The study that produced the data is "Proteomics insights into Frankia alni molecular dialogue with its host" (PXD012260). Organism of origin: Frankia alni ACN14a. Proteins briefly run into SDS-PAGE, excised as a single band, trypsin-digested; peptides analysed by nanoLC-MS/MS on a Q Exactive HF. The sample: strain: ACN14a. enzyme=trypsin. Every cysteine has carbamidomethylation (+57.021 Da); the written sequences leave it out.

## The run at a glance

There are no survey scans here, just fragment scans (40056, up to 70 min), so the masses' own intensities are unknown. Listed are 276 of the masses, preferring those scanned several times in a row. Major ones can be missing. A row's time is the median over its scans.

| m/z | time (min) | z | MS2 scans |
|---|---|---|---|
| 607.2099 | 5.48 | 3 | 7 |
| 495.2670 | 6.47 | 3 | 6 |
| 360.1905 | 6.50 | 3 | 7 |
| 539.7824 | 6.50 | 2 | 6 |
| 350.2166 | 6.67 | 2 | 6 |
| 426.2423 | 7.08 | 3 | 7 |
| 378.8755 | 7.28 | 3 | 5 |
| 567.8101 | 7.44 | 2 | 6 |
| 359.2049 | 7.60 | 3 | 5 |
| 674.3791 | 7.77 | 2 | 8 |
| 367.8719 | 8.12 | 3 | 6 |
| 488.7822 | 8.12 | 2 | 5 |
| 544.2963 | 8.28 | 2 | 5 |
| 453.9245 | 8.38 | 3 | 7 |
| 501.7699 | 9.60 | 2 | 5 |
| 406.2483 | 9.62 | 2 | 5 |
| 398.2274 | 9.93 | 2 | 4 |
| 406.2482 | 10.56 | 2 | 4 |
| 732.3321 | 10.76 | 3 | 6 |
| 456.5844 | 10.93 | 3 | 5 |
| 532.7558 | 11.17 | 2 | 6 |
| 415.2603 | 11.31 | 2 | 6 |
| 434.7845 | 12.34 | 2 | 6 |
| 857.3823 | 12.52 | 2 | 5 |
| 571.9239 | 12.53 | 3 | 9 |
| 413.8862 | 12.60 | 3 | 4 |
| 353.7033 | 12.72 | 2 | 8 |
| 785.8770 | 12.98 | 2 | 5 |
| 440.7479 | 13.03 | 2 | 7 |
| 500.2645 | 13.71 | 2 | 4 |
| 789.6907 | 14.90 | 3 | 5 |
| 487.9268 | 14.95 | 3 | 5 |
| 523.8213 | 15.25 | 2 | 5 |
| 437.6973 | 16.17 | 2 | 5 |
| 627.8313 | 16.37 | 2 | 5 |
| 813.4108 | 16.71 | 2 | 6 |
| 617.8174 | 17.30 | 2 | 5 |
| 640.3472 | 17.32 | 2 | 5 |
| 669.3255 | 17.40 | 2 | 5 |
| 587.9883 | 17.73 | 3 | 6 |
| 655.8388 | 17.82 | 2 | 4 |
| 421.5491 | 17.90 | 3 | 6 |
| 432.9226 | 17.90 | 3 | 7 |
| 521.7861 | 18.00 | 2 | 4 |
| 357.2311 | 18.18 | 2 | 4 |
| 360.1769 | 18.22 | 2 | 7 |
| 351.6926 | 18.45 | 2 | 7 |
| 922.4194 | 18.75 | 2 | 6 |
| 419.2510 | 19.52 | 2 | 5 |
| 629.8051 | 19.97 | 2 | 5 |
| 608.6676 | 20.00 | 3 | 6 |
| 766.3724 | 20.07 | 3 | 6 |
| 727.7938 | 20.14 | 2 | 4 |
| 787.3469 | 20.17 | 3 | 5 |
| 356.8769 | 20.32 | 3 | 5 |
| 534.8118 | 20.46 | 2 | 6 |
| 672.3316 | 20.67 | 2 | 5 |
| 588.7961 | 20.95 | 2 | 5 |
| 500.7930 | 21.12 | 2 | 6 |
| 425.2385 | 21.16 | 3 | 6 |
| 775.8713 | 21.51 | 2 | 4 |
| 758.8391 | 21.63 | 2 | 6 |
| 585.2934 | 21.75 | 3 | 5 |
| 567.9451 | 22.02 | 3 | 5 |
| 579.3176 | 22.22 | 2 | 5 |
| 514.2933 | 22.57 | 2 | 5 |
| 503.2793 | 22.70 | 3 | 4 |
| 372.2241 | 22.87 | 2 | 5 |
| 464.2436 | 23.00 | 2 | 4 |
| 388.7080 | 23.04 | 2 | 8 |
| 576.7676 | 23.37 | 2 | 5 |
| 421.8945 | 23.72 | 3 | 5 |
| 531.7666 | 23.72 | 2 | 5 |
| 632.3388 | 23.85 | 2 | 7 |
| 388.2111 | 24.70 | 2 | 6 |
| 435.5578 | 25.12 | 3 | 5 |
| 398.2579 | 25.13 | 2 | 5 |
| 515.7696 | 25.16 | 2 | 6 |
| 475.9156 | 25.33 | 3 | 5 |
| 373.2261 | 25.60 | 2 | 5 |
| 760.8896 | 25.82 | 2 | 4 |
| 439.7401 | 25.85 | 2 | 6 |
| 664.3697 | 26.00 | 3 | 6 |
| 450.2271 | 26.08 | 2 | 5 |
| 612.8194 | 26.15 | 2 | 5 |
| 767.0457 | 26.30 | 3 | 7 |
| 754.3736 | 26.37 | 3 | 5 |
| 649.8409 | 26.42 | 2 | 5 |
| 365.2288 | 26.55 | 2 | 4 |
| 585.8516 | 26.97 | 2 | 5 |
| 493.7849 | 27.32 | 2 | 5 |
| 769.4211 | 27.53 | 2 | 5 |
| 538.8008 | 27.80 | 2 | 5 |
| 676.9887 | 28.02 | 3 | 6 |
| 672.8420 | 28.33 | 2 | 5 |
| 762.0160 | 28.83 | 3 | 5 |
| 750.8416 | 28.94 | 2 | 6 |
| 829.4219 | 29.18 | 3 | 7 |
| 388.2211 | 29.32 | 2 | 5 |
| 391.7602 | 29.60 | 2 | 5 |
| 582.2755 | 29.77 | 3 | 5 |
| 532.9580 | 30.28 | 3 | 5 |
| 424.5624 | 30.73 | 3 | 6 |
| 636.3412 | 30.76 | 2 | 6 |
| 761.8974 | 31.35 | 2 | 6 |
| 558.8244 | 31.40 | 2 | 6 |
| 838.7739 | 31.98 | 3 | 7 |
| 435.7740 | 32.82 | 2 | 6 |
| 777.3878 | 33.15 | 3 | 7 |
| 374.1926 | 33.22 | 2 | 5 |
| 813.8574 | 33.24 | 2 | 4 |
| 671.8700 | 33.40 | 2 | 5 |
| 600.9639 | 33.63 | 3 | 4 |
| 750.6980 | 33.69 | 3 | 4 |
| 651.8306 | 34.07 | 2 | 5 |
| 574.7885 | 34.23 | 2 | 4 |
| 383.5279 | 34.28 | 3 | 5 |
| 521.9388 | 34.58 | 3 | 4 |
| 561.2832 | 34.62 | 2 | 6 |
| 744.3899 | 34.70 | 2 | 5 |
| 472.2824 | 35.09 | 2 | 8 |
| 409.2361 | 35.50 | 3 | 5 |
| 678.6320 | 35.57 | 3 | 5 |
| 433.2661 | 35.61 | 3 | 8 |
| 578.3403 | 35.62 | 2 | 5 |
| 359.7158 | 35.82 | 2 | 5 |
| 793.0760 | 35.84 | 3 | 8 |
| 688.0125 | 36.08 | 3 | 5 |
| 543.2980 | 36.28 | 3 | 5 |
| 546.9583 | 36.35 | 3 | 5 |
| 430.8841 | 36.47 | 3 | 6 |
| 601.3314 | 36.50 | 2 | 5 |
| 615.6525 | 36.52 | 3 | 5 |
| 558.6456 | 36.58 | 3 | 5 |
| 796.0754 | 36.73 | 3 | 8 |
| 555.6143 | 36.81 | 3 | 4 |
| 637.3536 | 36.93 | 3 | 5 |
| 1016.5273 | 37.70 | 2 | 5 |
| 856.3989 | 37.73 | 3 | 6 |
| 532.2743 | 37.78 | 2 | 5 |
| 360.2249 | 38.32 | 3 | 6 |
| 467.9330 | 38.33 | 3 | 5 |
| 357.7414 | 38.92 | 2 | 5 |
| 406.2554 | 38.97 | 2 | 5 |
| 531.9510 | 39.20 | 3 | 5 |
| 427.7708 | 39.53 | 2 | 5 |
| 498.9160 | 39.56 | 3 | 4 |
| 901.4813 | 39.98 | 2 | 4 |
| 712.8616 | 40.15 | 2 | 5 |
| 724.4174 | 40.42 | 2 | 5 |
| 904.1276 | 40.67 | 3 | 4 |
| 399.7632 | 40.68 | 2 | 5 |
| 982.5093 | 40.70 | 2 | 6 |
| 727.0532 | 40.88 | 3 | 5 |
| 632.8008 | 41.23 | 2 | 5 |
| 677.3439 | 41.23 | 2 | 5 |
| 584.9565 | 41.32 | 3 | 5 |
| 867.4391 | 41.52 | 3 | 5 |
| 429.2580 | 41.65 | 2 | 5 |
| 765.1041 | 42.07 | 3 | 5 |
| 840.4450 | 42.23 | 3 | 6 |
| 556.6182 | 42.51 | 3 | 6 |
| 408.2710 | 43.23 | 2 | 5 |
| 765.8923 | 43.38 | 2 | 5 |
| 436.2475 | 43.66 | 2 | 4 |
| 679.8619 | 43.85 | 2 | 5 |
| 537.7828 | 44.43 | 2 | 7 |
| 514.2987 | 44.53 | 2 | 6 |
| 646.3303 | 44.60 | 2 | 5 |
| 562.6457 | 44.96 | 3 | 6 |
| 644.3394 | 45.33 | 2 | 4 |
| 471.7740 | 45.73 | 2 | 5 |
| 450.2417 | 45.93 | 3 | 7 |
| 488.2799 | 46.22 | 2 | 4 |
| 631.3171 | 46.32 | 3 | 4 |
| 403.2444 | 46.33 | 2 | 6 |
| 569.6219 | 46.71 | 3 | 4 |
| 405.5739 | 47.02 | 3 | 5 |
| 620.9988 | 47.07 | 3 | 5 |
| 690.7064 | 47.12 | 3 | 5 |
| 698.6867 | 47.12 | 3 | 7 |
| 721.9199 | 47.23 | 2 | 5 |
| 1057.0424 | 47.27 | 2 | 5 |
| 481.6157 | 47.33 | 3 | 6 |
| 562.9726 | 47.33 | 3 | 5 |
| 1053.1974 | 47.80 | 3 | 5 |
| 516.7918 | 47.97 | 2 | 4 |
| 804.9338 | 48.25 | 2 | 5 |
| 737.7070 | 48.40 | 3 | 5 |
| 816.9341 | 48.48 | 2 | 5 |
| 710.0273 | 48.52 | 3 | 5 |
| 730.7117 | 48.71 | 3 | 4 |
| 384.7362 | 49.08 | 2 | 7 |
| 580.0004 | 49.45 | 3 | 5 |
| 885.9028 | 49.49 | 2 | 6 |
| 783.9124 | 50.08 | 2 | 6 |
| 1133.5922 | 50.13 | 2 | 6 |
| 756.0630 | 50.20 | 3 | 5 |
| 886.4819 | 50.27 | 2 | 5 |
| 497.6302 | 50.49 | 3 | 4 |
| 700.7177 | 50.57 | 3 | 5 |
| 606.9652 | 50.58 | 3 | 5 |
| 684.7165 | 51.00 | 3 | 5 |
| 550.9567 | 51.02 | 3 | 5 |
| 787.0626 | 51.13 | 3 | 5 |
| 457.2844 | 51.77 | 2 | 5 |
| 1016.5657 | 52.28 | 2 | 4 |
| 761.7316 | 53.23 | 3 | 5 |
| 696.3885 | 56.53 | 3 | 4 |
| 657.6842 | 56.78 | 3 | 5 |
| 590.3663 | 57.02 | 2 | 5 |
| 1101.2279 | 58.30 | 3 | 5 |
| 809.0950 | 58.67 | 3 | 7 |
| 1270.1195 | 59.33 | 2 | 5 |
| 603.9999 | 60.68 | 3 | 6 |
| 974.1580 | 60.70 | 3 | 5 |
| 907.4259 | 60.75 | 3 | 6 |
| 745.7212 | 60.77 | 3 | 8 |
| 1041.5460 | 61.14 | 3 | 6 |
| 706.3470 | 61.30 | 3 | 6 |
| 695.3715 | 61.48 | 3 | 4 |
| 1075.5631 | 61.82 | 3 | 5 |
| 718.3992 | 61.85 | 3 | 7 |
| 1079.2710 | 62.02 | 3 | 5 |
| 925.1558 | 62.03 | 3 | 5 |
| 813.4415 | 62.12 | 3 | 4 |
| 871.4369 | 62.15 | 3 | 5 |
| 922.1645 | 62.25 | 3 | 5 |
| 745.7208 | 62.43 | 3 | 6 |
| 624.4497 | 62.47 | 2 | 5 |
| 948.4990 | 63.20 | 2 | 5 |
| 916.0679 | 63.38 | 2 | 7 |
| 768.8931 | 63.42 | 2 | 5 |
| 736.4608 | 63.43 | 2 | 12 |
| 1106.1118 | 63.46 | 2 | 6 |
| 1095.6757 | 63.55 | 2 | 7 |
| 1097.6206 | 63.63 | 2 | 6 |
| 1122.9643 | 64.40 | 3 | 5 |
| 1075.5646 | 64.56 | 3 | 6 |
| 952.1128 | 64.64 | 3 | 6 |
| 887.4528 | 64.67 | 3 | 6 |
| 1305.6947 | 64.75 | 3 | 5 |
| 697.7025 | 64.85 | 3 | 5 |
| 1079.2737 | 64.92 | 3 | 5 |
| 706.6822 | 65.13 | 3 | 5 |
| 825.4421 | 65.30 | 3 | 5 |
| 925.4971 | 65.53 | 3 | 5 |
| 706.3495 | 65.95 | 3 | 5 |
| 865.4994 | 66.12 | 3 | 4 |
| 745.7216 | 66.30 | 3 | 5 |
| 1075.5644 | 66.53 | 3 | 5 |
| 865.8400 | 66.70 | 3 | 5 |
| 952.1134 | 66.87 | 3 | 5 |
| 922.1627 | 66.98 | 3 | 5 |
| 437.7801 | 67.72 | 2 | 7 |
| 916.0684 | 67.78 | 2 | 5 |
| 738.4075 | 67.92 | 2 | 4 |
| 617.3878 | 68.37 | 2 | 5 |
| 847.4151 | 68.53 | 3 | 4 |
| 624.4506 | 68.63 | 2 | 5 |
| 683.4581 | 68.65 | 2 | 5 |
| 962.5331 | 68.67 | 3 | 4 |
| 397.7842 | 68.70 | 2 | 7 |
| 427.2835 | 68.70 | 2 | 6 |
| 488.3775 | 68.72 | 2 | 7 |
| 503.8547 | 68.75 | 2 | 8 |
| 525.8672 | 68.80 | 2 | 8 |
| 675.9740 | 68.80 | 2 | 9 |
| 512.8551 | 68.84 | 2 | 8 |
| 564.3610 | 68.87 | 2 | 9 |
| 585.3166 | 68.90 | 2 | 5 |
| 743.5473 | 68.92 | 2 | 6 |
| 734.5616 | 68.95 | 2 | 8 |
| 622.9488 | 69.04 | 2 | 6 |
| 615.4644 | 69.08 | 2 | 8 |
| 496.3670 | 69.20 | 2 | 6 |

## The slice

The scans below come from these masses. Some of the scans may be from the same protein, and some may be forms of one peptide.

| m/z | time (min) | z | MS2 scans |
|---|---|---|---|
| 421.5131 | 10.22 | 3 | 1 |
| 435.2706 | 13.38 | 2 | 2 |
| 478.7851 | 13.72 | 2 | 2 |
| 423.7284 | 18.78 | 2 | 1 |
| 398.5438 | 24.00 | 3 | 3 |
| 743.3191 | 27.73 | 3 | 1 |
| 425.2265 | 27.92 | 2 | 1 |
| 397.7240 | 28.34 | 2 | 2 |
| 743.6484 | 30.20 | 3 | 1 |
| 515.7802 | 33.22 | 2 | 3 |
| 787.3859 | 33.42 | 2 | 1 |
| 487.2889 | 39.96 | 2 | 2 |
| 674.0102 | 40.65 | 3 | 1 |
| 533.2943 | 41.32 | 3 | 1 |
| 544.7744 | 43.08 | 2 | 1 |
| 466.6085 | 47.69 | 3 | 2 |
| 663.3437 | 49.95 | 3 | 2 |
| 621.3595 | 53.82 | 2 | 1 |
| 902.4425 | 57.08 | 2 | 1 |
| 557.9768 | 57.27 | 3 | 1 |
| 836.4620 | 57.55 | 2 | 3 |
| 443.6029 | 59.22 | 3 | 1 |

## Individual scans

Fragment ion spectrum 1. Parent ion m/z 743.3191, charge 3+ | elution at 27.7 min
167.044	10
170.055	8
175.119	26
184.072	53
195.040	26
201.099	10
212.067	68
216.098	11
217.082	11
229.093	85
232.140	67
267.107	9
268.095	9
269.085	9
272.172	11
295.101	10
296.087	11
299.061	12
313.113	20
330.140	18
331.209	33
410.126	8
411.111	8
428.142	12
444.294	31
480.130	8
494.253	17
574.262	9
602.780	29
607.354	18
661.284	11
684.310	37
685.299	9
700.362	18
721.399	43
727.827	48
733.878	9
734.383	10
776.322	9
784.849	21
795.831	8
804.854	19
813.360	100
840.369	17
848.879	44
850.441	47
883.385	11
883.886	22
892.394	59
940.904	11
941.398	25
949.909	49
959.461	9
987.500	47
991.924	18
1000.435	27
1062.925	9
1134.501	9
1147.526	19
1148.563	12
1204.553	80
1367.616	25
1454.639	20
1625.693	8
Proposed sequence: NNTDSAGNSYGCHENYLVGR (99%)
Protein: Pup--protein ligase (pafA, Q0RLT2)
Fragment ions: y1 = 175.119; y2 = 232.140; y3 = 331.209; y4 = 444.294; y5 = 607.354; y6 = 721.399; y7 = 850.441; y8 = 987.500; y8^2+ = 494.253; y9 = 1147.526; y10 = 1204.553; y10^2+ = 602.780; y11 = 1367.616; y11^2+ = 684.310; y12 = 1454.639; y12^2+ = 727.827; y13^2+ = 784.849; y14^2+ = 813.360; y15^2+ = 848.879; y16^2+ = 892.394; y17^2+ = 949.909; y18^2+ = 1000.435; b2 = 229.093; b3 = 330.140; y14-NH3^2+ = 804.854; y15-NH3^2+ = 840.369; y16-H2O^2+ = 883.385; y16-NH3^2+ = 883.886; y17-H2O^2+ = 940.904; y17-NH3^2+ = 941.398; y18-NH3^2+ = 991.924; b2-NH3 = 212.067; b3-NH3 = 313.113; b4-NH3 = 428.142; a2 = 201.099; internal-NT = 216.098; internal-TD = 217.082; internal-HE = 267.107

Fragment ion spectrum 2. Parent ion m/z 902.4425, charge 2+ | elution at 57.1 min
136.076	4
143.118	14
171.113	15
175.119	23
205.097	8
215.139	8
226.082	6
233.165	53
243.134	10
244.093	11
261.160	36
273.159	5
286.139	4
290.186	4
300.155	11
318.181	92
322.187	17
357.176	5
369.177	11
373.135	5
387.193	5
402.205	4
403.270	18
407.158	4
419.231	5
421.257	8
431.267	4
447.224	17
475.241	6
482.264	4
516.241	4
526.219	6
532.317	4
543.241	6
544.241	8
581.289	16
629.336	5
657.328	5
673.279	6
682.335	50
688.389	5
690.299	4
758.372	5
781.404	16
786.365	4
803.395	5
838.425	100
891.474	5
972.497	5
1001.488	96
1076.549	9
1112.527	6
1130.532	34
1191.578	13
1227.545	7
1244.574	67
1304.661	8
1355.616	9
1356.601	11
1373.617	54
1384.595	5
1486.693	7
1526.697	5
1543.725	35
Proposed sequence: IFGLENEYGVTCVFR (99%)
Protein: Pup--protein ligase (pafA, Q0RLT2)
Fragment ions: y1 = 175.119; y2 = 322.187; y3 = 421.257; y4 = 581.289; y5 = 682.335; y6 = 781.404; y7 = 838.425; y8 = 1001.488; y9 = 1130.532; y10 = 1244.574; y11 = 1373.617; y12 = 1486.693; y13 = 1543.725; b2 = 261.160; b3 = 318.181; b4 = 431.267; b7 = 803.395; y9-H2O = 1112.527; y10-NH3 = 1227.545; y11-H2O = 1355.616; y11-NH3 = 1356.601; y13-NH3 = 1526.697; b6-NH3 = 657.328; b7-NH3 = 786.365; a2 = 233.165; a3 = 290.186; a4 = 403.270; internal-GL-CO = 143.118; internal-GL = 171.113; internal-FG = 205.097; internal-LE-CO = 215.139; internal-EN-H2O = 226.082; internal-LE = 243.134; internal-EN = 244.093; internal-GLE = 300.155; internal-LEN = 357.176; internal-ENE = 373.135; internal-NEY = 407.158; internal-FGLE = 447.224; Imm-Y = 136.076

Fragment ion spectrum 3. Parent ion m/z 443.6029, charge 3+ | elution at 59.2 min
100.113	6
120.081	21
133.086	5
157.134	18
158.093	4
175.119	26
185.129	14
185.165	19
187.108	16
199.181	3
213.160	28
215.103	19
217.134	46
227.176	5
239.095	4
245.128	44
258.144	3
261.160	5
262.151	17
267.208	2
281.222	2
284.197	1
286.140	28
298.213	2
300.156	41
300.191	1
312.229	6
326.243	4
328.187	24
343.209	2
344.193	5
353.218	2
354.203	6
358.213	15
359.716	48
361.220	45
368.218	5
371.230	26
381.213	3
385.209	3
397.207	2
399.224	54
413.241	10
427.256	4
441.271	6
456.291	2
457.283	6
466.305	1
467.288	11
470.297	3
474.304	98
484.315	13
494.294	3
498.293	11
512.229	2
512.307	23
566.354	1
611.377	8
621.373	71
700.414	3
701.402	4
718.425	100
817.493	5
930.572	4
Proposed sequence: LADVLVPFLVSR (99%)
Protein: Pup--protein ligase (pafA, Q0RLT2)
Fragment ions: y1 = 175.119; y2 = 262.151; y3 = 361.220; y4 = 474.304; y5 = 621.373; y6 = 718.425; y6^2+ = 359.716; y7 = 817.493; y8 = 930.572; b2 = 185.129; b3 = 300.156; b4 = 399.224; b5 = 512.307; b6 = 611.377; y1-NH3 = 158.093; y2-NH3 = 245.128; y3-H2O = 343.209; y3-NH3 = 344.193; y4-H2O = 456.291; y6-H2O = 700.414; y6-NH3 = 701.402; b4-H2O = 381.213; b5-H2O = 494.294; a2 = 157.134; a4 = 371.230; a5 = 484.315; internal-VL-CO = 185.165; internal-VS = 187.108; internal-VL = 213.160; internal-DV = 215.103; internal-FL = 261.160; internal-ADV = 286.140; internal-LVS = 300.191; internal-VLV = 312.229; internal-DVL = 328.187; internal-PFL = 358.213; internal-DVLV = 427.256; internal-LVPF = 457.283; Imm-F = 120.081

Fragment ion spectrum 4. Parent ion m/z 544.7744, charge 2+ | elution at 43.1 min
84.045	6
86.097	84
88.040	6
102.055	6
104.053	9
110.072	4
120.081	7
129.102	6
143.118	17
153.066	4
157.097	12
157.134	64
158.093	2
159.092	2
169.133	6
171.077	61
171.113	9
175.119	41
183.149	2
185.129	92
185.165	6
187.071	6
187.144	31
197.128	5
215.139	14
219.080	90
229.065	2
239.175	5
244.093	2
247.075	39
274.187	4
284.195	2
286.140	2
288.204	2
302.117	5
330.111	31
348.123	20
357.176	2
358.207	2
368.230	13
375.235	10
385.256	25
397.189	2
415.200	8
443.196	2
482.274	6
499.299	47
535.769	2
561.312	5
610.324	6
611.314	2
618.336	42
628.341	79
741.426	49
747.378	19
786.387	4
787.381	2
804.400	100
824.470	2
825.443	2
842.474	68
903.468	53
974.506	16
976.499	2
Proposed sequence: DMTLENPIR (99%)
Protein: Pup--protein ligase (pafA, Q0RLT2)
Fragment ions: y1 = 175.119; y2 = 288.204; y3 = 385.256; y4 = 499.299; y5 = 628.341; y6 = 741.426; y7 = 842.474; b2 = 247.075; b3 = 348.123; y1-NH3 = 158.093; y3-NH3 = 368.230; y4-NH3 = 482.274; y5-NH3 = 611.314; y7-H2O = 824.470; y7-NH3 = 825.443; b2-H2O = 229.065; b3-H2O = 330.111; b4-H2O = 443.196; a1 = 88.040; a2 = 219.080; prec-H2O^2+ = 535.769; internal-TL-CO = 187.144; internal-TL-H2O = 197.128; internal-TL = 215.139; internal-EN = 244.093; internal-LEN = 357.176; Imm-E-H2O = 84.045; Imm-L/I = 86.097; Imm-E = 102.055; Imm-M = 104.053

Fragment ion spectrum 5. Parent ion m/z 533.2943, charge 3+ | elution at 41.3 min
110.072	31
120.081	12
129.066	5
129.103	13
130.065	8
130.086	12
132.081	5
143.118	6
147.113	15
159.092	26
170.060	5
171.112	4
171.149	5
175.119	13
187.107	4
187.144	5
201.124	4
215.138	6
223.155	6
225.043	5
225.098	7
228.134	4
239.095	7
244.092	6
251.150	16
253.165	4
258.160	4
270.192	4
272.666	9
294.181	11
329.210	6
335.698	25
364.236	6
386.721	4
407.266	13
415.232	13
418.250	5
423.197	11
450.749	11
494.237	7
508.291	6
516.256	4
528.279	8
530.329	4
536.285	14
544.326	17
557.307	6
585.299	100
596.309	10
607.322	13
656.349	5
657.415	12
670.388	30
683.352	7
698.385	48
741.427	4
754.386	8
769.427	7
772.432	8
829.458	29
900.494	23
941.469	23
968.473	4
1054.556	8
Proposed sequence: LREEGIAGDIHLFK (99%)
Protein: Pup--protein ligase (pafA, Q0RLT2)
Fragment ions: y1 = 147.113; y2 = 294.181; y3 = 407.266; y4 = 544.326; y4^2+ = 272.666; y5 = 657.415; y5^2+ = 329.210; y6 = 772.432; y6^2+ = 386.721; y7 = 829.458; y7^2+ = 415.232; y8 = 900.494; y8^2+ = 450.749; b2 = 270.192; b4 = 528.279; b5 = 585.299; b6 = 698.385; b7 = 769.427; b9 = 941.469; b10 = 1054.556; b11^2+ = 596.309; y1-H2O = 129.103; y1-NH3 = 130.086; b2-NH3 = 253.165; a5 = 557.307; a6 = 670.388; a7 = 741.427; internal-AG = 129.066; internal-GI-CO = 143.118; internal-GI = 171.112; internal-IH-CO = 223.155; internal-AGD = 244.092; internal-IH = 251.150; internal-IHL = 364.236; internal-GDIH = 423.197; Imm-H = 110.072; Imm-F = 120.081

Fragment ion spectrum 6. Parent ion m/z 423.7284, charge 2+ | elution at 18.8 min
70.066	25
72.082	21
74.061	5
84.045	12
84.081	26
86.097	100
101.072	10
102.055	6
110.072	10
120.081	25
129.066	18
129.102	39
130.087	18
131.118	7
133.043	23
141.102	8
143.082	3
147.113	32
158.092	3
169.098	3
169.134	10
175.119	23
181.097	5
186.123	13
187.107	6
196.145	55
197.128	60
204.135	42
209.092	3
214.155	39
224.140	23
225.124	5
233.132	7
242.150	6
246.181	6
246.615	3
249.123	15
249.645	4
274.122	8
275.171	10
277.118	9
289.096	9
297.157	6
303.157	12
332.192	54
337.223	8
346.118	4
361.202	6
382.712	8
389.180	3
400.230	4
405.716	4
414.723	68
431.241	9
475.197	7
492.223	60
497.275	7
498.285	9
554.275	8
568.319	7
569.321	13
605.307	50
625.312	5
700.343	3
Proposed sequence: QILCGAGK (99%)
Protein: Pup--protein ligase (pafA, Q0RLT2)
Fragment ions: y1 = 147.113; y2 = 204.135; y3 = 275.171; y4 = 332.192; y5 = 492.223; y5^2+ = 246.615; y6 = 605.307; y6^2+ = 303.157; b2 = 242.150; b7 = 700.343; y1-H2O = 129.102; y1-NH3 = 130.087; y2-H2O = 186.123; y2-NH3 = 187.107; y5-NH3 = 475.197; b2-H2O = 224.140; b2-NH3 = 225.124; b3-H2O = 337.223; b5-H2O = 554.275; b6-H2O = 625.312; a1 = 101.072; a2 = 214.155; prec-H2O^2+ = 414.723; internal-GA = 129.066; internal-LC = 274.122; internal-CGA = 289.096; internal-CGAG = 346.118; Imm-Q-NH3 = 84.045; Imm-K-NH3 = 84.081; Imm-L/I = 86.097; Imm-C(cam) = 133.043

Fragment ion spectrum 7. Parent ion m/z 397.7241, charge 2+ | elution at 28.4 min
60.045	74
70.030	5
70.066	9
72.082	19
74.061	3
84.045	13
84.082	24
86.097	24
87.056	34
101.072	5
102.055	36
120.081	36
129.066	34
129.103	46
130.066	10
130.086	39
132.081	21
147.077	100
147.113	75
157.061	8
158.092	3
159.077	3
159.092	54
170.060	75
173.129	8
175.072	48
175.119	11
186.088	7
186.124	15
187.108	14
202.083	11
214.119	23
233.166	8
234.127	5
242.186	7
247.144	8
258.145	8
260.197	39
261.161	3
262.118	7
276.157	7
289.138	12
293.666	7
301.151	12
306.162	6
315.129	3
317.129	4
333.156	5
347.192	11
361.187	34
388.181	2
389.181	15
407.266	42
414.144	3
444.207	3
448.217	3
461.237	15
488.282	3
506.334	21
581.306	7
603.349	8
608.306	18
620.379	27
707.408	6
Proposed sequence: SSNVFLK (99%)
Protein: Pup--protein ligase (pafA, Q0RLT2)
Fragment ions: y1 = 147.113; y2 = 260.197; y3 = 407.266; y4 = 506.334; y5 = 620.379; y6 = 707.408; b2 = 175.072; b4 = 388.181; y1-H2O = 129.103; y1-NH3 = 130.086; y2-H2O = 242.186; y5-NH3 = 603.349; b2-H2O = 157.061; a1 = 60.045; a2 = 147.077; internal-NV-CO = 186.124; internal-SN = 202.083; internal-NV = 214.119; internal-FL-CO = 233.166; internal-VF = 247.144; internal-FL = 261.161; internal-SNV = 301.151; internal-NVF = 361.187; internal-SNVF = 448.217; Imm-V = 72.082; Imm-K-NH3 = 84.082; Imm-L/I = 86.097; Imm-N = 87.056; Imm-F = 120.081

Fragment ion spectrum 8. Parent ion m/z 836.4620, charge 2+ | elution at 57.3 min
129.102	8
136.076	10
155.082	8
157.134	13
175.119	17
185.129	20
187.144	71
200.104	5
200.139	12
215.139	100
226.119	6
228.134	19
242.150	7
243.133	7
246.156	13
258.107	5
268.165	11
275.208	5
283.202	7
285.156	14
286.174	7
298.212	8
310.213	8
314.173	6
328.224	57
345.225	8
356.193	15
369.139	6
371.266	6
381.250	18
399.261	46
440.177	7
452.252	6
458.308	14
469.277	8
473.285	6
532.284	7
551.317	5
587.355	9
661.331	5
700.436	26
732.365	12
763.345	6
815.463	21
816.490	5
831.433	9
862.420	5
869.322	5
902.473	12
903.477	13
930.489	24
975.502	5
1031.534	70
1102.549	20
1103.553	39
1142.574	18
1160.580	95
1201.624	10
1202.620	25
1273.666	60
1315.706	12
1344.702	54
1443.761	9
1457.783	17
Proposed sequence: TLLAIETDDLELVAR (99%)
Protein: Pup--protein ligase (pafA, Q0RLT2)
Fragment ions: y1 = 175.119; y2 = 246.156; y3 = 345.225; y4 = 458.308; y5 = 587.355; y6 = 700.436; y7 = 815.463; y8 = 930.489; y9 = 1031.534; y10 = 1160.580; y11 = 1273.666; y12 = 1344.702; y13 = 1457.783; b2 = 215.139; b3 = 328.224; b4 = 399.261; y10-H2O = 1142.574; b3-H2O = 310.213; b4-H2O = 381.250; a2 = 187.144; a4 = 371.266; internal-LA-CO = 157.134; internal-LA = 185.129; internal-IE = 243.133; internal-LLA = 298.212; internal-AIE = 314.173

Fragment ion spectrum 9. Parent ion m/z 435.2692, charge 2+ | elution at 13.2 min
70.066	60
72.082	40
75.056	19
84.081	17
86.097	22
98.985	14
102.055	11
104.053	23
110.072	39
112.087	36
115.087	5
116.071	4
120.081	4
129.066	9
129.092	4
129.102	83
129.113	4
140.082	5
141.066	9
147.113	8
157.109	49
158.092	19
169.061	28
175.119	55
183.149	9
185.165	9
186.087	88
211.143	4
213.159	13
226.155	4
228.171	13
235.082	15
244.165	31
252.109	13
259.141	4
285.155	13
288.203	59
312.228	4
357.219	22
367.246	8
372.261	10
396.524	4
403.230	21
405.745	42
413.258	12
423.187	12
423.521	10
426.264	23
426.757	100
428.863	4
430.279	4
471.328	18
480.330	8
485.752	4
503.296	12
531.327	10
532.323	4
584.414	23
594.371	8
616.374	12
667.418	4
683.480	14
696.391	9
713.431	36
Proposed sequence: RPIINTR (99%)
Protein: Pup--protein ligase (pafA, Q0RLT2)
Fragment ions: y1 = 175.119; y4 = 503.296; y5 = 616.374; y6 = 713.431; y6^2+ = 357.219; b3 = 367.246; b4 = 480.330; b5 = 594.371; y1-H2O = 157.109; y1-NH3 = 158.092; y2-NH3 = 259.141; a1 = 129.113; prec-H2O^2+ = 426.264; prec-NH3^2+ = 426.757; Imm-P = 70.066; Imm-L/I = 86.097; Imm-R-NH3 = 112.087
Looks chimeric with: GQVIVKPK/2 at m/z 434.78, with y1 = 147.113; b2 = 186.087; y2 = 244.165; b3 = 285.155; y3 = 372.261; y4 = 471.328; y5 = 584.414; y6 = 683.480

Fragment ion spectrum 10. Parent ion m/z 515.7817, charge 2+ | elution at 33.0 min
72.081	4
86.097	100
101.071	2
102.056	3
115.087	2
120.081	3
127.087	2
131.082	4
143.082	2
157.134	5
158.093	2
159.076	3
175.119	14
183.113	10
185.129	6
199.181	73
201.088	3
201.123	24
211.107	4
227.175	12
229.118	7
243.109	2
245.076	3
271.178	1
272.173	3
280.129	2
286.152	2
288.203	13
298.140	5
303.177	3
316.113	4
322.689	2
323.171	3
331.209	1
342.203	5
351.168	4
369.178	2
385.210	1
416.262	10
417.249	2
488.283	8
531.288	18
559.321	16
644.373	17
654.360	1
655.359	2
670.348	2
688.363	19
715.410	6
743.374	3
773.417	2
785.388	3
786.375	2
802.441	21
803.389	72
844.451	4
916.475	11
Proposed sequence: EVSALDIQR (99%)
Protein: Pup--protein ligase (pafA, Q0RLT2)
Fragment ions: y1 = 175.119; y2 = 303.177; y3 = 416.262; y4 = 531.288; y5 = 644.373; y5^2+ = 322.689; y6 = 715.410; y7 = 802.441; b2 = 229.118; y1-NH3 = 158.093; y2-NH3 = 286.152; b2-H2O = 211.107; b3-H2O = 298.140; b4-H2O = 369.178; a1 = 102.056; a2 = 201.123; internal-SA-CO = 131.082; internal-AL-CO = 157.134; internal-SA = 159.076; internal-AL = 185.129; Imm-V = 72.081; Imm-L/I = 86.097; Imm-Q = 101.071
Looks chimeric with: IIDEAAELR/2 at m/z 515.28, with b2 = 227.175; y2 = 288.203; b3 = 342.203; y3 = 417.249; y4 = 488.283; y5 = 559.321; y6 = 688.363; y7 = 803.389; y8 = 916.475

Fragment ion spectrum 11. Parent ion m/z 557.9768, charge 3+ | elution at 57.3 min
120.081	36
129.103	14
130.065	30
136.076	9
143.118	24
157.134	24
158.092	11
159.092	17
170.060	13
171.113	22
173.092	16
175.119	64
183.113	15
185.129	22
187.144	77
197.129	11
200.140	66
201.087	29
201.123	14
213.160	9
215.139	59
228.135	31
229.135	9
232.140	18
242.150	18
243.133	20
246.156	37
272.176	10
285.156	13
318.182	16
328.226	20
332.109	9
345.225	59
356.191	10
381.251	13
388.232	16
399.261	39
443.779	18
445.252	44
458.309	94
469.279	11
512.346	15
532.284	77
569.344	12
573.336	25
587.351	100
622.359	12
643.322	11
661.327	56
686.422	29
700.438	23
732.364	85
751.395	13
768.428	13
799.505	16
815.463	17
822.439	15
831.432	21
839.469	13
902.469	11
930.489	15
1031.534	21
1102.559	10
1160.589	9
Same neutral mass as scan 8, in a different charge state and at about the same time. Shared peaks include scan 8's y3, y4, y5, y6, y7, y8, y9 and y10.
Proposed sequence: TLLAIETDDLELVAR (99%)
Protein: Pup--protein ligase (pafA, Q0RLT2)
Fragment ions: y1 = 175.119; y2 = 246.156; y3 = 345.225; y4 = 458.309; y5 = 587.351; y6 = 700.438; y7 = 815.463; y8 = 930.489; y9 = 1031.534; y10 = 1160.589; b2 = 215.139; b3 = 328.226; b4 = 399.261; b5 = 512.346; y1-NH3 = 158.092; y5-H2O = 569.344; b2-H2O = 197.129; b4-H2O = 381.251; a2 = 187.144; internal-VA-CO = 143.118; internal-LA-CO = 157.134; internal-VA = 171.113; internal-LA = 185.129; internal-LV = 213.160; internal-IE = 243.133; internal-TDD = 332.109
Looks chimeric with: NLGALVAEAVAESGGVGR/3 at m/z 557.30, with b2 = 228.135; y2 = 232.140; b3 = 285.156; b4 = 356.191; y4 = 388.232; y5 = 445.252; b5 = 469.279; y6 = 532.284; y7 = 661.327; y8 = 732.364; b8 = 768.428; y9 = 831.432; b9 = 839.469; y10 = 902.469

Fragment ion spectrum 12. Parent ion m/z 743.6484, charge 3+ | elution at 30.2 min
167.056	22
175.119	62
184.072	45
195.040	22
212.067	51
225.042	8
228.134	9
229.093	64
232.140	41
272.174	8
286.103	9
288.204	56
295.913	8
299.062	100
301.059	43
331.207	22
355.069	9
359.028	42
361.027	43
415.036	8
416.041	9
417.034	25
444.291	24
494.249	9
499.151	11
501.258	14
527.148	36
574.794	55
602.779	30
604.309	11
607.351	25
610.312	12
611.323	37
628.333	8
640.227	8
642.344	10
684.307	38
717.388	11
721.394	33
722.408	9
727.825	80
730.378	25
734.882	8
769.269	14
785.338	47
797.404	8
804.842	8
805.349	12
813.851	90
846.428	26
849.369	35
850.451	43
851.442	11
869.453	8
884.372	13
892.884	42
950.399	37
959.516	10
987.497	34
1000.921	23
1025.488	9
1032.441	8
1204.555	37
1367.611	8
Relative to scan 1, the neutral mass is about 0.99 Da heavier. Shared peaks include scan 1's y6, y8, y8^2+, y10, y10^2+, y11, y11^2+ and y12^2+. Shifted by that mass, divided by the ion's charge: that scan's y13^2+ to 785.338, y14^2+ to 813.851, y15^2+ to 849.369, y16^2+ to 892.884, y17^2+ to 950.399.
Proposed sequence: NNTDSAGN[Deamidated]SYGCHENYLVGR (99%)
Protein: Pup--protein ligase (pafA, Q0RLT2)
Fragment ions: y1 = 175.119; y2 = 232.140; y3 = 331.207; y4 = 444.291; y5 = 607.351; y6 = 721.394; y8 = 987.497; y8^2+ = 494.249; y10 = 1204.555; y10^2+ = 602.779; y11 = 1367.611; y11^2+ = 684.307; y12^2+ = 727.825; y13^2+ = 785.338; y14^2+ = 813.851; y15^2+ = 849.369; y16^2+ = 892.884; y17^2+ = 950.399; y18^2+ = 1000.921; b2 = 229.093; y14-H2O^2+ = 804.842; y16-NH3^2+ = 884.372; b2-NH3 = 212.067; y14-H2O^2+ iso1 = 805.349

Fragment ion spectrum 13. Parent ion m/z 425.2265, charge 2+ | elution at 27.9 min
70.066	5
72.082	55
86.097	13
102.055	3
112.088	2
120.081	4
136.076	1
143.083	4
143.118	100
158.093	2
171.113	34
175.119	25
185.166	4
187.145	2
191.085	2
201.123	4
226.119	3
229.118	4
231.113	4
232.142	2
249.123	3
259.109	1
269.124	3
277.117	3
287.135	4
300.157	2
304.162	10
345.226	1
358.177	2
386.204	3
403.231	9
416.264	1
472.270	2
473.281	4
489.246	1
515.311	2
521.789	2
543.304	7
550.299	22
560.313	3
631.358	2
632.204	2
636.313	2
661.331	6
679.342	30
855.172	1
Proposed sequence: AVEFVER (99%)
Protein: Pup--protein ligase (pafA, Q0RLT2)
Fragment ions: y1 = 175.119; y2 = 304.162; y3 = 403.231; y4 = 550.299; y5 = 679.342; b2 = 171.113; b3 = 300.157; y1-NH3 = 158.093; y2-NH3 = 287.135; y3-NH3 = 386.204; y5-H2O = 661.331; a2 = 143.118; internal-VE-CO = 201.123; internal-VE = 229.118; internal-EF-CO = 249.123; internal-EF-H2O = 259.109; internal-EF = 277.117; Imm-V = 72.082; Imm-E = 102.055; Imm-R-NH3 = 112.088; Imm-F = 120.081

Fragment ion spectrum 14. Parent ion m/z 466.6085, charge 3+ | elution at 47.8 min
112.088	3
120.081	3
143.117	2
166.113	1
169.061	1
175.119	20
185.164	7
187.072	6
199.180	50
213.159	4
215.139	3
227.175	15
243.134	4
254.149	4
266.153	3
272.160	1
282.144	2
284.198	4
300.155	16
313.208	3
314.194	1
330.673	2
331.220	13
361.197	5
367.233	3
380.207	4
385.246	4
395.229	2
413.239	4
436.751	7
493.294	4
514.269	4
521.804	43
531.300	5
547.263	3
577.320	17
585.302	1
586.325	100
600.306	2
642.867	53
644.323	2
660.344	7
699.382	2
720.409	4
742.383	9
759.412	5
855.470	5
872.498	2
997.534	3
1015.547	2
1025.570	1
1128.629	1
Proposed sequence: ILEGLLVEAERR (99%)
Protein: Pup--protein ligase (pafA, Q0RLT2)
Fragment ions: y1 = 175.119; y2 = 331.220; y2^2+ = 166.113; y4 = 531.300; y4^2+ = 266.153; y5 = 660.344; y5^2+ = 330.673; y6 = 759.412; y6^2+ = 380.207; y7 = 872.498; y7^2+ = 436.751; y8^2+ = 493.294; y9^2+ = 521.804; y10^2+ = 586.325; y11^2+ = 642.867; b2 = 227.175; b4 = 413.239; y2-H2O = 313.208; y2-NH3 = 314.194; y4-NH3 = 514.269; y6-NH3 = 742.383; y7-NH3 = 855.470; y9-NH3 = 1025.570; y10-H2O^2+ = 577.320; b4-H2O = 395.229; a2 = 199.180; a4 = 385.246; internal-EG-H2O = 169.061; internal-LV-CO = 185.164; internal-EG = 187.072; internal-LV = 213.159; internal-LE-CO = 215.139; internal-LE = 243.134; internal-LEG-H2O = 282.144; internal-GLL = 284.198; internal-LEG = 300.155; Imm-R-NH3 = 112.088

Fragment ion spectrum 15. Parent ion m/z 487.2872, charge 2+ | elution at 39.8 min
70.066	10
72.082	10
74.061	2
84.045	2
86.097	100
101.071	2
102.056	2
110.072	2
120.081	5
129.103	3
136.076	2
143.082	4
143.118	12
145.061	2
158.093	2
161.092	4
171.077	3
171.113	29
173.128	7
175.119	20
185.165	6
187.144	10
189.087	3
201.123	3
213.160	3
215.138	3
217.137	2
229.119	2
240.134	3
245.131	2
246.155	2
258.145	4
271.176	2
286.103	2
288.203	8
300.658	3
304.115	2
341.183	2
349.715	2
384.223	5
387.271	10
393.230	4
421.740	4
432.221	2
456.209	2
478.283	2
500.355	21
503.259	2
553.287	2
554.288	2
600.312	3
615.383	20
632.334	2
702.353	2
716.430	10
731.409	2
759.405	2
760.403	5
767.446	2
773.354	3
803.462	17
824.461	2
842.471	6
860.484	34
Proposed sequence: LGSTDLVLR (99%)
Protein: Pup--protein ligase (pafA, Q0RLT2)
Fragment ions: y1 = 175.119; y2 = 288.203; y3 = 387.271; y4 = 500.355; y5 = 615.383; y6 = 716.430; y7 = 803.462; y8 = 860.484; b2 = 171.113; b3 = 258.145; y1-NH3 = 158.093; y2-NH3 = 271.176; y6-H2O^2+ = 349.715; y7-H2O^2+ = 393.230; y8-H2O = 842.471; y8-H2O^2+ = 421.740; b3-H2O = 240.134; b4-H2O = 341.183; b5-H2O = 456.209; a2 = 143.118; prec-H2O^2+ = 478.283; internal-GS = 145.061; internal-ST-CO = 161.092; internal-ST-H2O = 171.077; internal-LV-CO = 185.165; internal-ST = 189.087; internal-DL-CO = 201.123; internal-LV = 213.160; internal-DL = 229.119; internal-STD-H2O = 286.103; internal-STD = 304.115; Imm-V = 72.082; Imm-T = 74.061; Imm-L/I = 86.097

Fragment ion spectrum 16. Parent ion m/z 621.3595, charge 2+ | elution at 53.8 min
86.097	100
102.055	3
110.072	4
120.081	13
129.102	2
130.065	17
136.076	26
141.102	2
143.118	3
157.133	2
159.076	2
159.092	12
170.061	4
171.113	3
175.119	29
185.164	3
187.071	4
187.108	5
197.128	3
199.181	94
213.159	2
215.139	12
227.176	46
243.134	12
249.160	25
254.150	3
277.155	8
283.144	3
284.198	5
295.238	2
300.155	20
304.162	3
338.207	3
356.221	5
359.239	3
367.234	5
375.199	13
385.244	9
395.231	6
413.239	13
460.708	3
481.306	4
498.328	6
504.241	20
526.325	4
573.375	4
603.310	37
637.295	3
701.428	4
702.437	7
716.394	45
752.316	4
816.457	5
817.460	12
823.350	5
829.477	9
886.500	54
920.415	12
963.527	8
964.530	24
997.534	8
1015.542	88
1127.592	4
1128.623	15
Compared with scan 14, this peptide measures about 156.10 Da lighter. Shared peaks include scan 14's b2, b4 and y1. Shifted by that mass: scan 14's y4 to 375.199 (y3 here), y5 to 504.241 (y4 here), y6 to 603.310 (y5 here), y7 to 716.394 (y6 here).
Proposed sequence: ILEGLLVEAER (99%)
Protein: Pup--protein ligase (pafA, Q0RLT2)
Fragment ions: y1 = 175.119; y2 = 304.162; y3 = 375.199; y4 = 504.241; y5 = 603.310; y6 = 716.394; y7 = 829.477; y8 = 886.500; y9 = 1015.542; y10 = 1128.623; b2 = 227.176; b3 = 356.221; b4 = 413.239; b5 = 526.325; y9-H2O = 997.534; b3-H2O = 338.207; b4-H2O = 395.231; a2 = 199.181; a4 = 385.244; a5 = 498.328; internal-GL-CO = 143.118; internal-EG-CO = 159.076; internal-GL = 171.113; internal-LV-CO = 185.164; internal-EG = 187.071; internal-LV = 213.159; internal-LE-CO = 215.139; internal-LE = 243.134; internal-GLL = 284.198; internal-LEG = 300.155; Imm-L/I = 86.097; Imm-E = 102.055
Looks chimeric with: LYFDQTLLAR/2 at m/z 620.34, with b2 = 277.155; y3 = 359.239; y5 = 573.375; y6 = 701.428; y7 = 816.457; y8 = 963.527

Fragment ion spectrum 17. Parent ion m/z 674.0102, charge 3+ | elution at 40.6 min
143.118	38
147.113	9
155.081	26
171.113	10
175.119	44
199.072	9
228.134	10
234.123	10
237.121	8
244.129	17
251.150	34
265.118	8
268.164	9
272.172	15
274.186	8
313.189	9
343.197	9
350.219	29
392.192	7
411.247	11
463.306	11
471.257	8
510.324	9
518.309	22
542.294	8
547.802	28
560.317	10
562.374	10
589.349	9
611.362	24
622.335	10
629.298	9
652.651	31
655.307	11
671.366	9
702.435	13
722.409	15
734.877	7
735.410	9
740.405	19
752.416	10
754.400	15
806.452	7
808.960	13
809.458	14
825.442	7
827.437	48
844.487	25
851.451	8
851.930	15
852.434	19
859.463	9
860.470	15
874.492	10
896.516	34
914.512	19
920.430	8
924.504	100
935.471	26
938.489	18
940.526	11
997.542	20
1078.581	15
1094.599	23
Proposed sequence: LHVIVGDSNM[Oxidation]SETTM[Oxidation]LLK (90%)
Protein: Pup--protein ligase (pafA, Q0RLT2)
Fragment ions: y1 = 147.113; y6 = 722.409; y7 = 851.451; y8 = 938.489; b2 = 251.150; b3 = 350.219; b4 = 463.306; b5 = 562.374; y8-CH4SO = 874.492
Looks chimeric with: GICALRPGVPGLSETVHVR/3 at m/z 673.37, with b2 = 171.113; y1 = 175.119; y2 = 274.186; y3 = 411.247; y5 = 611.362; b6 = 671.366; y6 = 740.405; b8 = 825.442; y7 = 827.437; b9 = 924.504; y8 = 940.526; y9 = 997.542; b11 = 1078.581; y10 = 1094.599

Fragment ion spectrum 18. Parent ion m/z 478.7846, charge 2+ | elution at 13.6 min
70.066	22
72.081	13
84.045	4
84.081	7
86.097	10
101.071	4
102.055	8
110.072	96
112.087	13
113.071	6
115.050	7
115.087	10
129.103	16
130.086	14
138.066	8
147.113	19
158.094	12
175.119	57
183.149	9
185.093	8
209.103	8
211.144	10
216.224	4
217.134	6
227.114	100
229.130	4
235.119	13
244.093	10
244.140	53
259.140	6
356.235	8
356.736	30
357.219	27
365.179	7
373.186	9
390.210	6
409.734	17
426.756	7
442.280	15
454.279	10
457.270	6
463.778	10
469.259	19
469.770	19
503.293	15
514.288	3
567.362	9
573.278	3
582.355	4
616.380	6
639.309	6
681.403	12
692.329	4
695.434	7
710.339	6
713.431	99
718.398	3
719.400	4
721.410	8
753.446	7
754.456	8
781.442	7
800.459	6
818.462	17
Compared with scan 9, the neutral mass is about 87.03 Da heavier. The peaks in common include that scan's y1, y4, y5, y6 and y6^2+. Shifted by that mass: scan 9's b3 to 454.279 (b4 here), b4 to 567.362 (b5 here), b5 to 681.403 (b6 here).
Proposed sequence: SRPIINTR (99%)
Protein: Pup--protein ligase (pafA, Q0RLT2)
Fragment ions: y1 = 175.119; y3 = 390.210; y4 = 503.293; y5 = 616.380; y6 = 713.431; y6^2+ = 357.219; b2 = 244.140; b4 = 454.279; b5 = 567.362; b6 = 681.403; y1-NH3 = 158.094; y2-NH3 = 259.140; y3-NH3 = 373.186; y7-NH3^2+ = 426.756; b2-NH3 = 227.114; internal-PI-CO = 183.149; internal-PI = 211.144; Imm-P = 70.066; Imm-L/I = 86.097; Imm-R-NH3 = 112.087

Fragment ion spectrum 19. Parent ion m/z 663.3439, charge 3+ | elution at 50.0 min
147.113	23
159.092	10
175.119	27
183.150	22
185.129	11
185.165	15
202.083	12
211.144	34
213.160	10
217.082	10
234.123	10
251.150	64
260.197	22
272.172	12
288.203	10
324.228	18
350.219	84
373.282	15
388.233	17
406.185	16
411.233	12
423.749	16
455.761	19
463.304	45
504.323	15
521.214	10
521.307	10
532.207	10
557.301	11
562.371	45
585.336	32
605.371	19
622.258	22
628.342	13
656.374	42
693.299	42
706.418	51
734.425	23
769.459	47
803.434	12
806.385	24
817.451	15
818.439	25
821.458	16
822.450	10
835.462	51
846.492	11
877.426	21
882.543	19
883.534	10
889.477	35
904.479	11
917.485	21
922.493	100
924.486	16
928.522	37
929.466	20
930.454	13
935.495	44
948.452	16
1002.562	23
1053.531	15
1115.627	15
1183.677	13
Compared with scan 17, the neutral mass is about 32.00 Da lighter. The peaks in common include that scan's b2, b3, b4, b5 and y1.
Proposed sequence: LHVIVGDSNMSETTMLLK (99%)
Protein: Pup--protein ligase (pafA, Q0RLT2)
Fragment ions: y1 = 147.113; y2 = 260.197; y3 = 373.282; y4 = 504.323; y5 = 605.371; y6 = 706.418; y7 = 835.462; y8 = 922.493; y9 = 1053.531; b2 = 251.150; b3 = 350.219; b4 = 463.304; b5 = 562.371; b7 = 734.425; b8 = 821.458; b8^2+ = 411.233; b9 = 935.495; y7-H2O = 817.451; y7-NH3 = 818.439; y8-H2O = 904.479; y17-NH3^2+ = 929.466; b9-H2O = 917.485; internal-VI-CO = 185.165; internal-SN = 202.083; internal-VI = 213.160; internal-SE = 217.082

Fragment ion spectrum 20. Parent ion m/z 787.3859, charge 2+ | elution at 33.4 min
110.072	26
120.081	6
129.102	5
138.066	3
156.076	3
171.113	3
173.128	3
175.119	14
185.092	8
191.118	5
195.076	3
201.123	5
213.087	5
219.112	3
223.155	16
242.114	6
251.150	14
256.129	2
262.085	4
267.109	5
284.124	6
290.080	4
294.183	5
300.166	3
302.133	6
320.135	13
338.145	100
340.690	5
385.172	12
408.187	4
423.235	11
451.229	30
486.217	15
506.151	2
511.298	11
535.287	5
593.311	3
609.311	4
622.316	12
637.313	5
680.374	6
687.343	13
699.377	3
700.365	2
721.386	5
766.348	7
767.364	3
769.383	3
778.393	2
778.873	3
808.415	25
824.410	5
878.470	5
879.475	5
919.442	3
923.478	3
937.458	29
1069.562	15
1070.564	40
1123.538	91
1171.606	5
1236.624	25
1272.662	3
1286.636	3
Proposed sequence: AEHIWESVSSATTR (99%)
Protein: Pup--protein ligase (pafA, Q0RLT2)
Fragment ions: y1 = 175.119; y5 = 535.287; y6 = 622.316; y7 = 721.386; y8 = 808.415; y9 = 937.458; y10 = 1123.538; y11 = 1236.624; y12^2+ = 687.343; b3 = 338.145; b4 = 451.229; b5 = 637.313; b6 = 766.348; y9-H2O = 919.442; b3-H2O = 320.135; a4 = 423.235; a5 = 609.311; prec-NH3^2+ = 778.873; internal-HI-CO = 223.155; internal-HI = 251.150; internal-EH = 267.109; Imm-H = 110.072

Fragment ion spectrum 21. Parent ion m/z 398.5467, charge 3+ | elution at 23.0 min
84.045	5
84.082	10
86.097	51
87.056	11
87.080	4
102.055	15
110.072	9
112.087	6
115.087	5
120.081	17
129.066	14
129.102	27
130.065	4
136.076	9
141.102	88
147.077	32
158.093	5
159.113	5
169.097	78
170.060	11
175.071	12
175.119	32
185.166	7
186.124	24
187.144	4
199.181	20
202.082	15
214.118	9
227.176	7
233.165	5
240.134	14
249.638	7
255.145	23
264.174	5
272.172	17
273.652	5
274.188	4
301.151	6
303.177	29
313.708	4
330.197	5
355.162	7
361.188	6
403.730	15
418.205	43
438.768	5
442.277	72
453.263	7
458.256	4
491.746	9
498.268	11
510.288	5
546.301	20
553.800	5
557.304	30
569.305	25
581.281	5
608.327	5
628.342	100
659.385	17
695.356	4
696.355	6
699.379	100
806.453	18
Against scan 7, the neutral mass is about 399.18 Da heavier. Shared peaks include that scan's b2. Moved by the same mass: that scan's y1 to 546.301 (y5 here), y2 to 659.385 (y6 here), y3 to 806.453 (y7 here).
Proposed sequence: SSNVFLKN[Deamidated]GAR (99%)
Protein: Pup--protein ligase (pafA, Q0RLT2)
Fragment ions: y1 = 175.119; y3 = 303.177; y4 = 418.205; y5 = 546.301; y5^2+ = 273.652; y6 = 659.385; y6^2+ = 330.197; y7 = 806.453; y7^2+ = 403.730; y8^2+ = 453.263; y9^2+ = 510.288; y10^2+ = 553.800; b2 = 175.071; y1-NH3 = 158.093; a2 = 147.077; internal-SNV = 301.151; internal-NVF = 361.188; Imm-K-NH3 = 84.082; Imm-L/I = 86.097; Imm-N = 87.056; Imm-R-NH3 = 112.087; Imm-F = 120.081

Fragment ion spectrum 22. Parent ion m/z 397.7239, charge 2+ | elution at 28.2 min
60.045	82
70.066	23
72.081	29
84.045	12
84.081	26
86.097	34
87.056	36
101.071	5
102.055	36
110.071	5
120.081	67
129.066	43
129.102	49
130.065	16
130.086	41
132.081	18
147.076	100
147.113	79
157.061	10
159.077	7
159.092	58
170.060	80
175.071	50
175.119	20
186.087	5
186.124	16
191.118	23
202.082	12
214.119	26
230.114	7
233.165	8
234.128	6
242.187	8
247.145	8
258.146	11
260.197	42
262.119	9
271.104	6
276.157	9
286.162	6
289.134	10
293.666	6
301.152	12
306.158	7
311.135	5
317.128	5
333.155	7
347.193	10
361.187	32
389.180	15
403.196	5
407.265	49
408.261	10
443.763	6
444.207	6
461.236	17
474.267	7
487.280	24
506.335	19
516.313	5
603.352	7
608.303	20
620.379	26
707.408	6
Same precursor as scan 7 and at about the same time. The peaks in common include scan 7's b2, y1, y2, y3, y4, y5 and y6.
Proposed sequence: SSNVFLK (99%)
Protein: Pup--protein ligase (pafA, Q0RLT2)
Fragment ions: y1 = 147.113; y2 = 260.197; y3 = 407.265; y4 = 506.335; y5 = 620.379; y6 = 707.408; b2 = 175.071; y1-H2O = 129.102; y1-NH3 = 130.086; y2-H2O = 242.187; y5-NH3 = 603.352; b2-H2O = 157.061; b3-H2O = 271.104; a1 = 60.045; a2 = 147.076; internal-NV-CO = 186.124; internal-SN = 202.082; internal-NV = 214.119; internal-VF = 247.145; internal-SNV = 301.152; internal-NVF = 361.187; Imm-V = 72.081; Imm-K-NH3 = 84.081; Imm-L/I = 86.097; Imm-N = 87.056; Imm-F = 120.081

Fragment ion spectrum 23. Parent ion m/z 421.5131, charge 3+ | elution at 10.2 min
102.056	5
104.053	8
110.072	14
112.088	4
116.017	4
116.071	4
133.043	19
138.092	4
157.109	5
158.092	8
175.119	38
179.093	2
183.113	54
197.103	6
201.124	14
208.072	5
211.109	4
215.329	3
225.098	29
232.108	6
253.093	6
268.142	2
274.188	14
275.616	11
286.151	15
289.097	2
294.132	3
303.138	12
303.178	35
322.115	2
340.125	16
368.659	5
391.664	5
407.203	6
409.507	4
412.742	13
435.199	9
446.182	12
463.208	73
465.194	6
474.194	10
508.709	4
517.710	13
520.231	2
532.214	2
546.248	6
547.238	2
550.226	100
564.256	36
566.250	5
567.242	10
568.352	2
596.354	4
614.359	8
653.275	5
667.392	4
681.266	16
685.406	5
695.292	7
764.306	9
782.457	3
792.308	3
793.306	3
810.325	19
Proposed sequence: EVSHDMTCQR (99%)
Protein: Pup--protein ligase (pafA, Q0RLT2)
Fragment ions: y1 = 175.119; y2 = 303.178; y3 = 463.208; y3^2+ = 232.108; y4 = 564.256; y5 = 695.292; y6 = 810.325; y7^2+ = 474.194; y8^2+ = 517.710; y9^2+ = 567.242; y1-H2O = 157.109; y1-NH3 = 158.092; y2-NH3 = 286.151; y3-NH3 = 446.182; y4-H2O = 546.248; y6-H2O = 792.308; y6-NH3 = 793.306; y7-H2O^2+ = 465.194; y8-H2O^2+ = 508.709; b2-H2O = 211.109; b4-H2O = 435.199; b5-H2O = 550.226; b5-H2O^2+ = 275.616; b6-H2O = 681.266; b7-H2O^2+ = 391.664; a1 = 102.056; a2 = 201.124; internal-SH-CO = 197.103; internal-SH = 225.098; internal-HD = 253.093; internal-CQ = 289.097; internal-SHD-H2O = 322.115; internal-SHD = 340.125; Imm-M = 104.053; Imm-H = 110.072; Imm-R-NH3 = 112.088; Imm-C(cam) = 133.043

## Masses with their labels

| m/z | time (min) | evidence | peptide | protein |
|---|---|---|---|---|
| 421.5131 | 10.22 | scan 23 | EVSHDMTCQR | pafA |
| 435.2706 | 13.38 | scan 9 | RPIINTR | pafA |
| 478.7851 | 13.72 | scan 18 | SRPIINTR | pafA |
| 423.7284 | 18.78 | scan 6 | QILCGAGK | pafA |
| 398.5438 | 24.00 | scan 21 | SSNVFLKN[Deamidated]GAR | pafA |
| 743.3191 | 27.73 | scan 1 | NNTDSAGNSYGCHENYLVGR | pafA |
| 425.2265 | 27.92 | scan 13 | AVEFVER | pafA |
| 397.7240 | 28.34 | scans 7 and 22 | SSNVFLK | pafA |
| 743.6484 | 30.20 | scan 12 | NNTDSAGN[Deamidated]SYGCHENYLVGR | pafA |
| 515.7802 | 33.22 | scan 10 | EVSALDIQR | pafA |
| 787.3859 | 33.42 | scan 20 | AEHIWESVSSATTR | pafA |
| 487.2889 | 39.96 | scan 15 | LGSTDLVLR | pafA |
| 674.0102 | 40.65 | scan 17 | LHVIVGDSNM[Oxidation]SETTM[Oxidation]LLK | pafA |
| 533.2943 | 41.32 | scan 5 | LREEGIAGDIHLFK | pafA |
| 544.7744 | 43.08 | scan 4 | DMTLENPIR | pafA |
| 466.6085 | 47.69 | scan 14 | ILEGLLVEAERR | pafA |
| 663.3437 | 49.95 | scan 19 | LHVIVGDSNMSETTMLLK | pafA |
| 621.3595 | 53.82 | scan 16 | ILEGLLVEAER | pafA |
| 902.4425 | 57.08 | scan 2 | IFGLENEYGVTCVFR | pafA |
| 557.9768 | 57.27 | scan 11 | TLLAIETDDLELVAR | pafA |
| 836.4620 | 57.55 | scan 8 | TLLAIETDDLELVAR | pafA |
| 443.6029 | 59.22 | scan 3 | LADVLVPFLVSR | pafA |

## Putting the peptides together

- Scans 1, 2, 3, 4, 5, 6, 7, 8, 9, 10, 11, 12, 13, 14, 15, 16, 17, 18, 19, 20, 21, 22 and 23: 19 peptides of Pup--protein ligase (pafA, Q0RLT2). These scans cover residues 5-19, 43-53, 85-130, 137-156, 172-193, 206-232, 242-250, 254-263, 272-280, 286-292 and 309-323 of its 452 residues.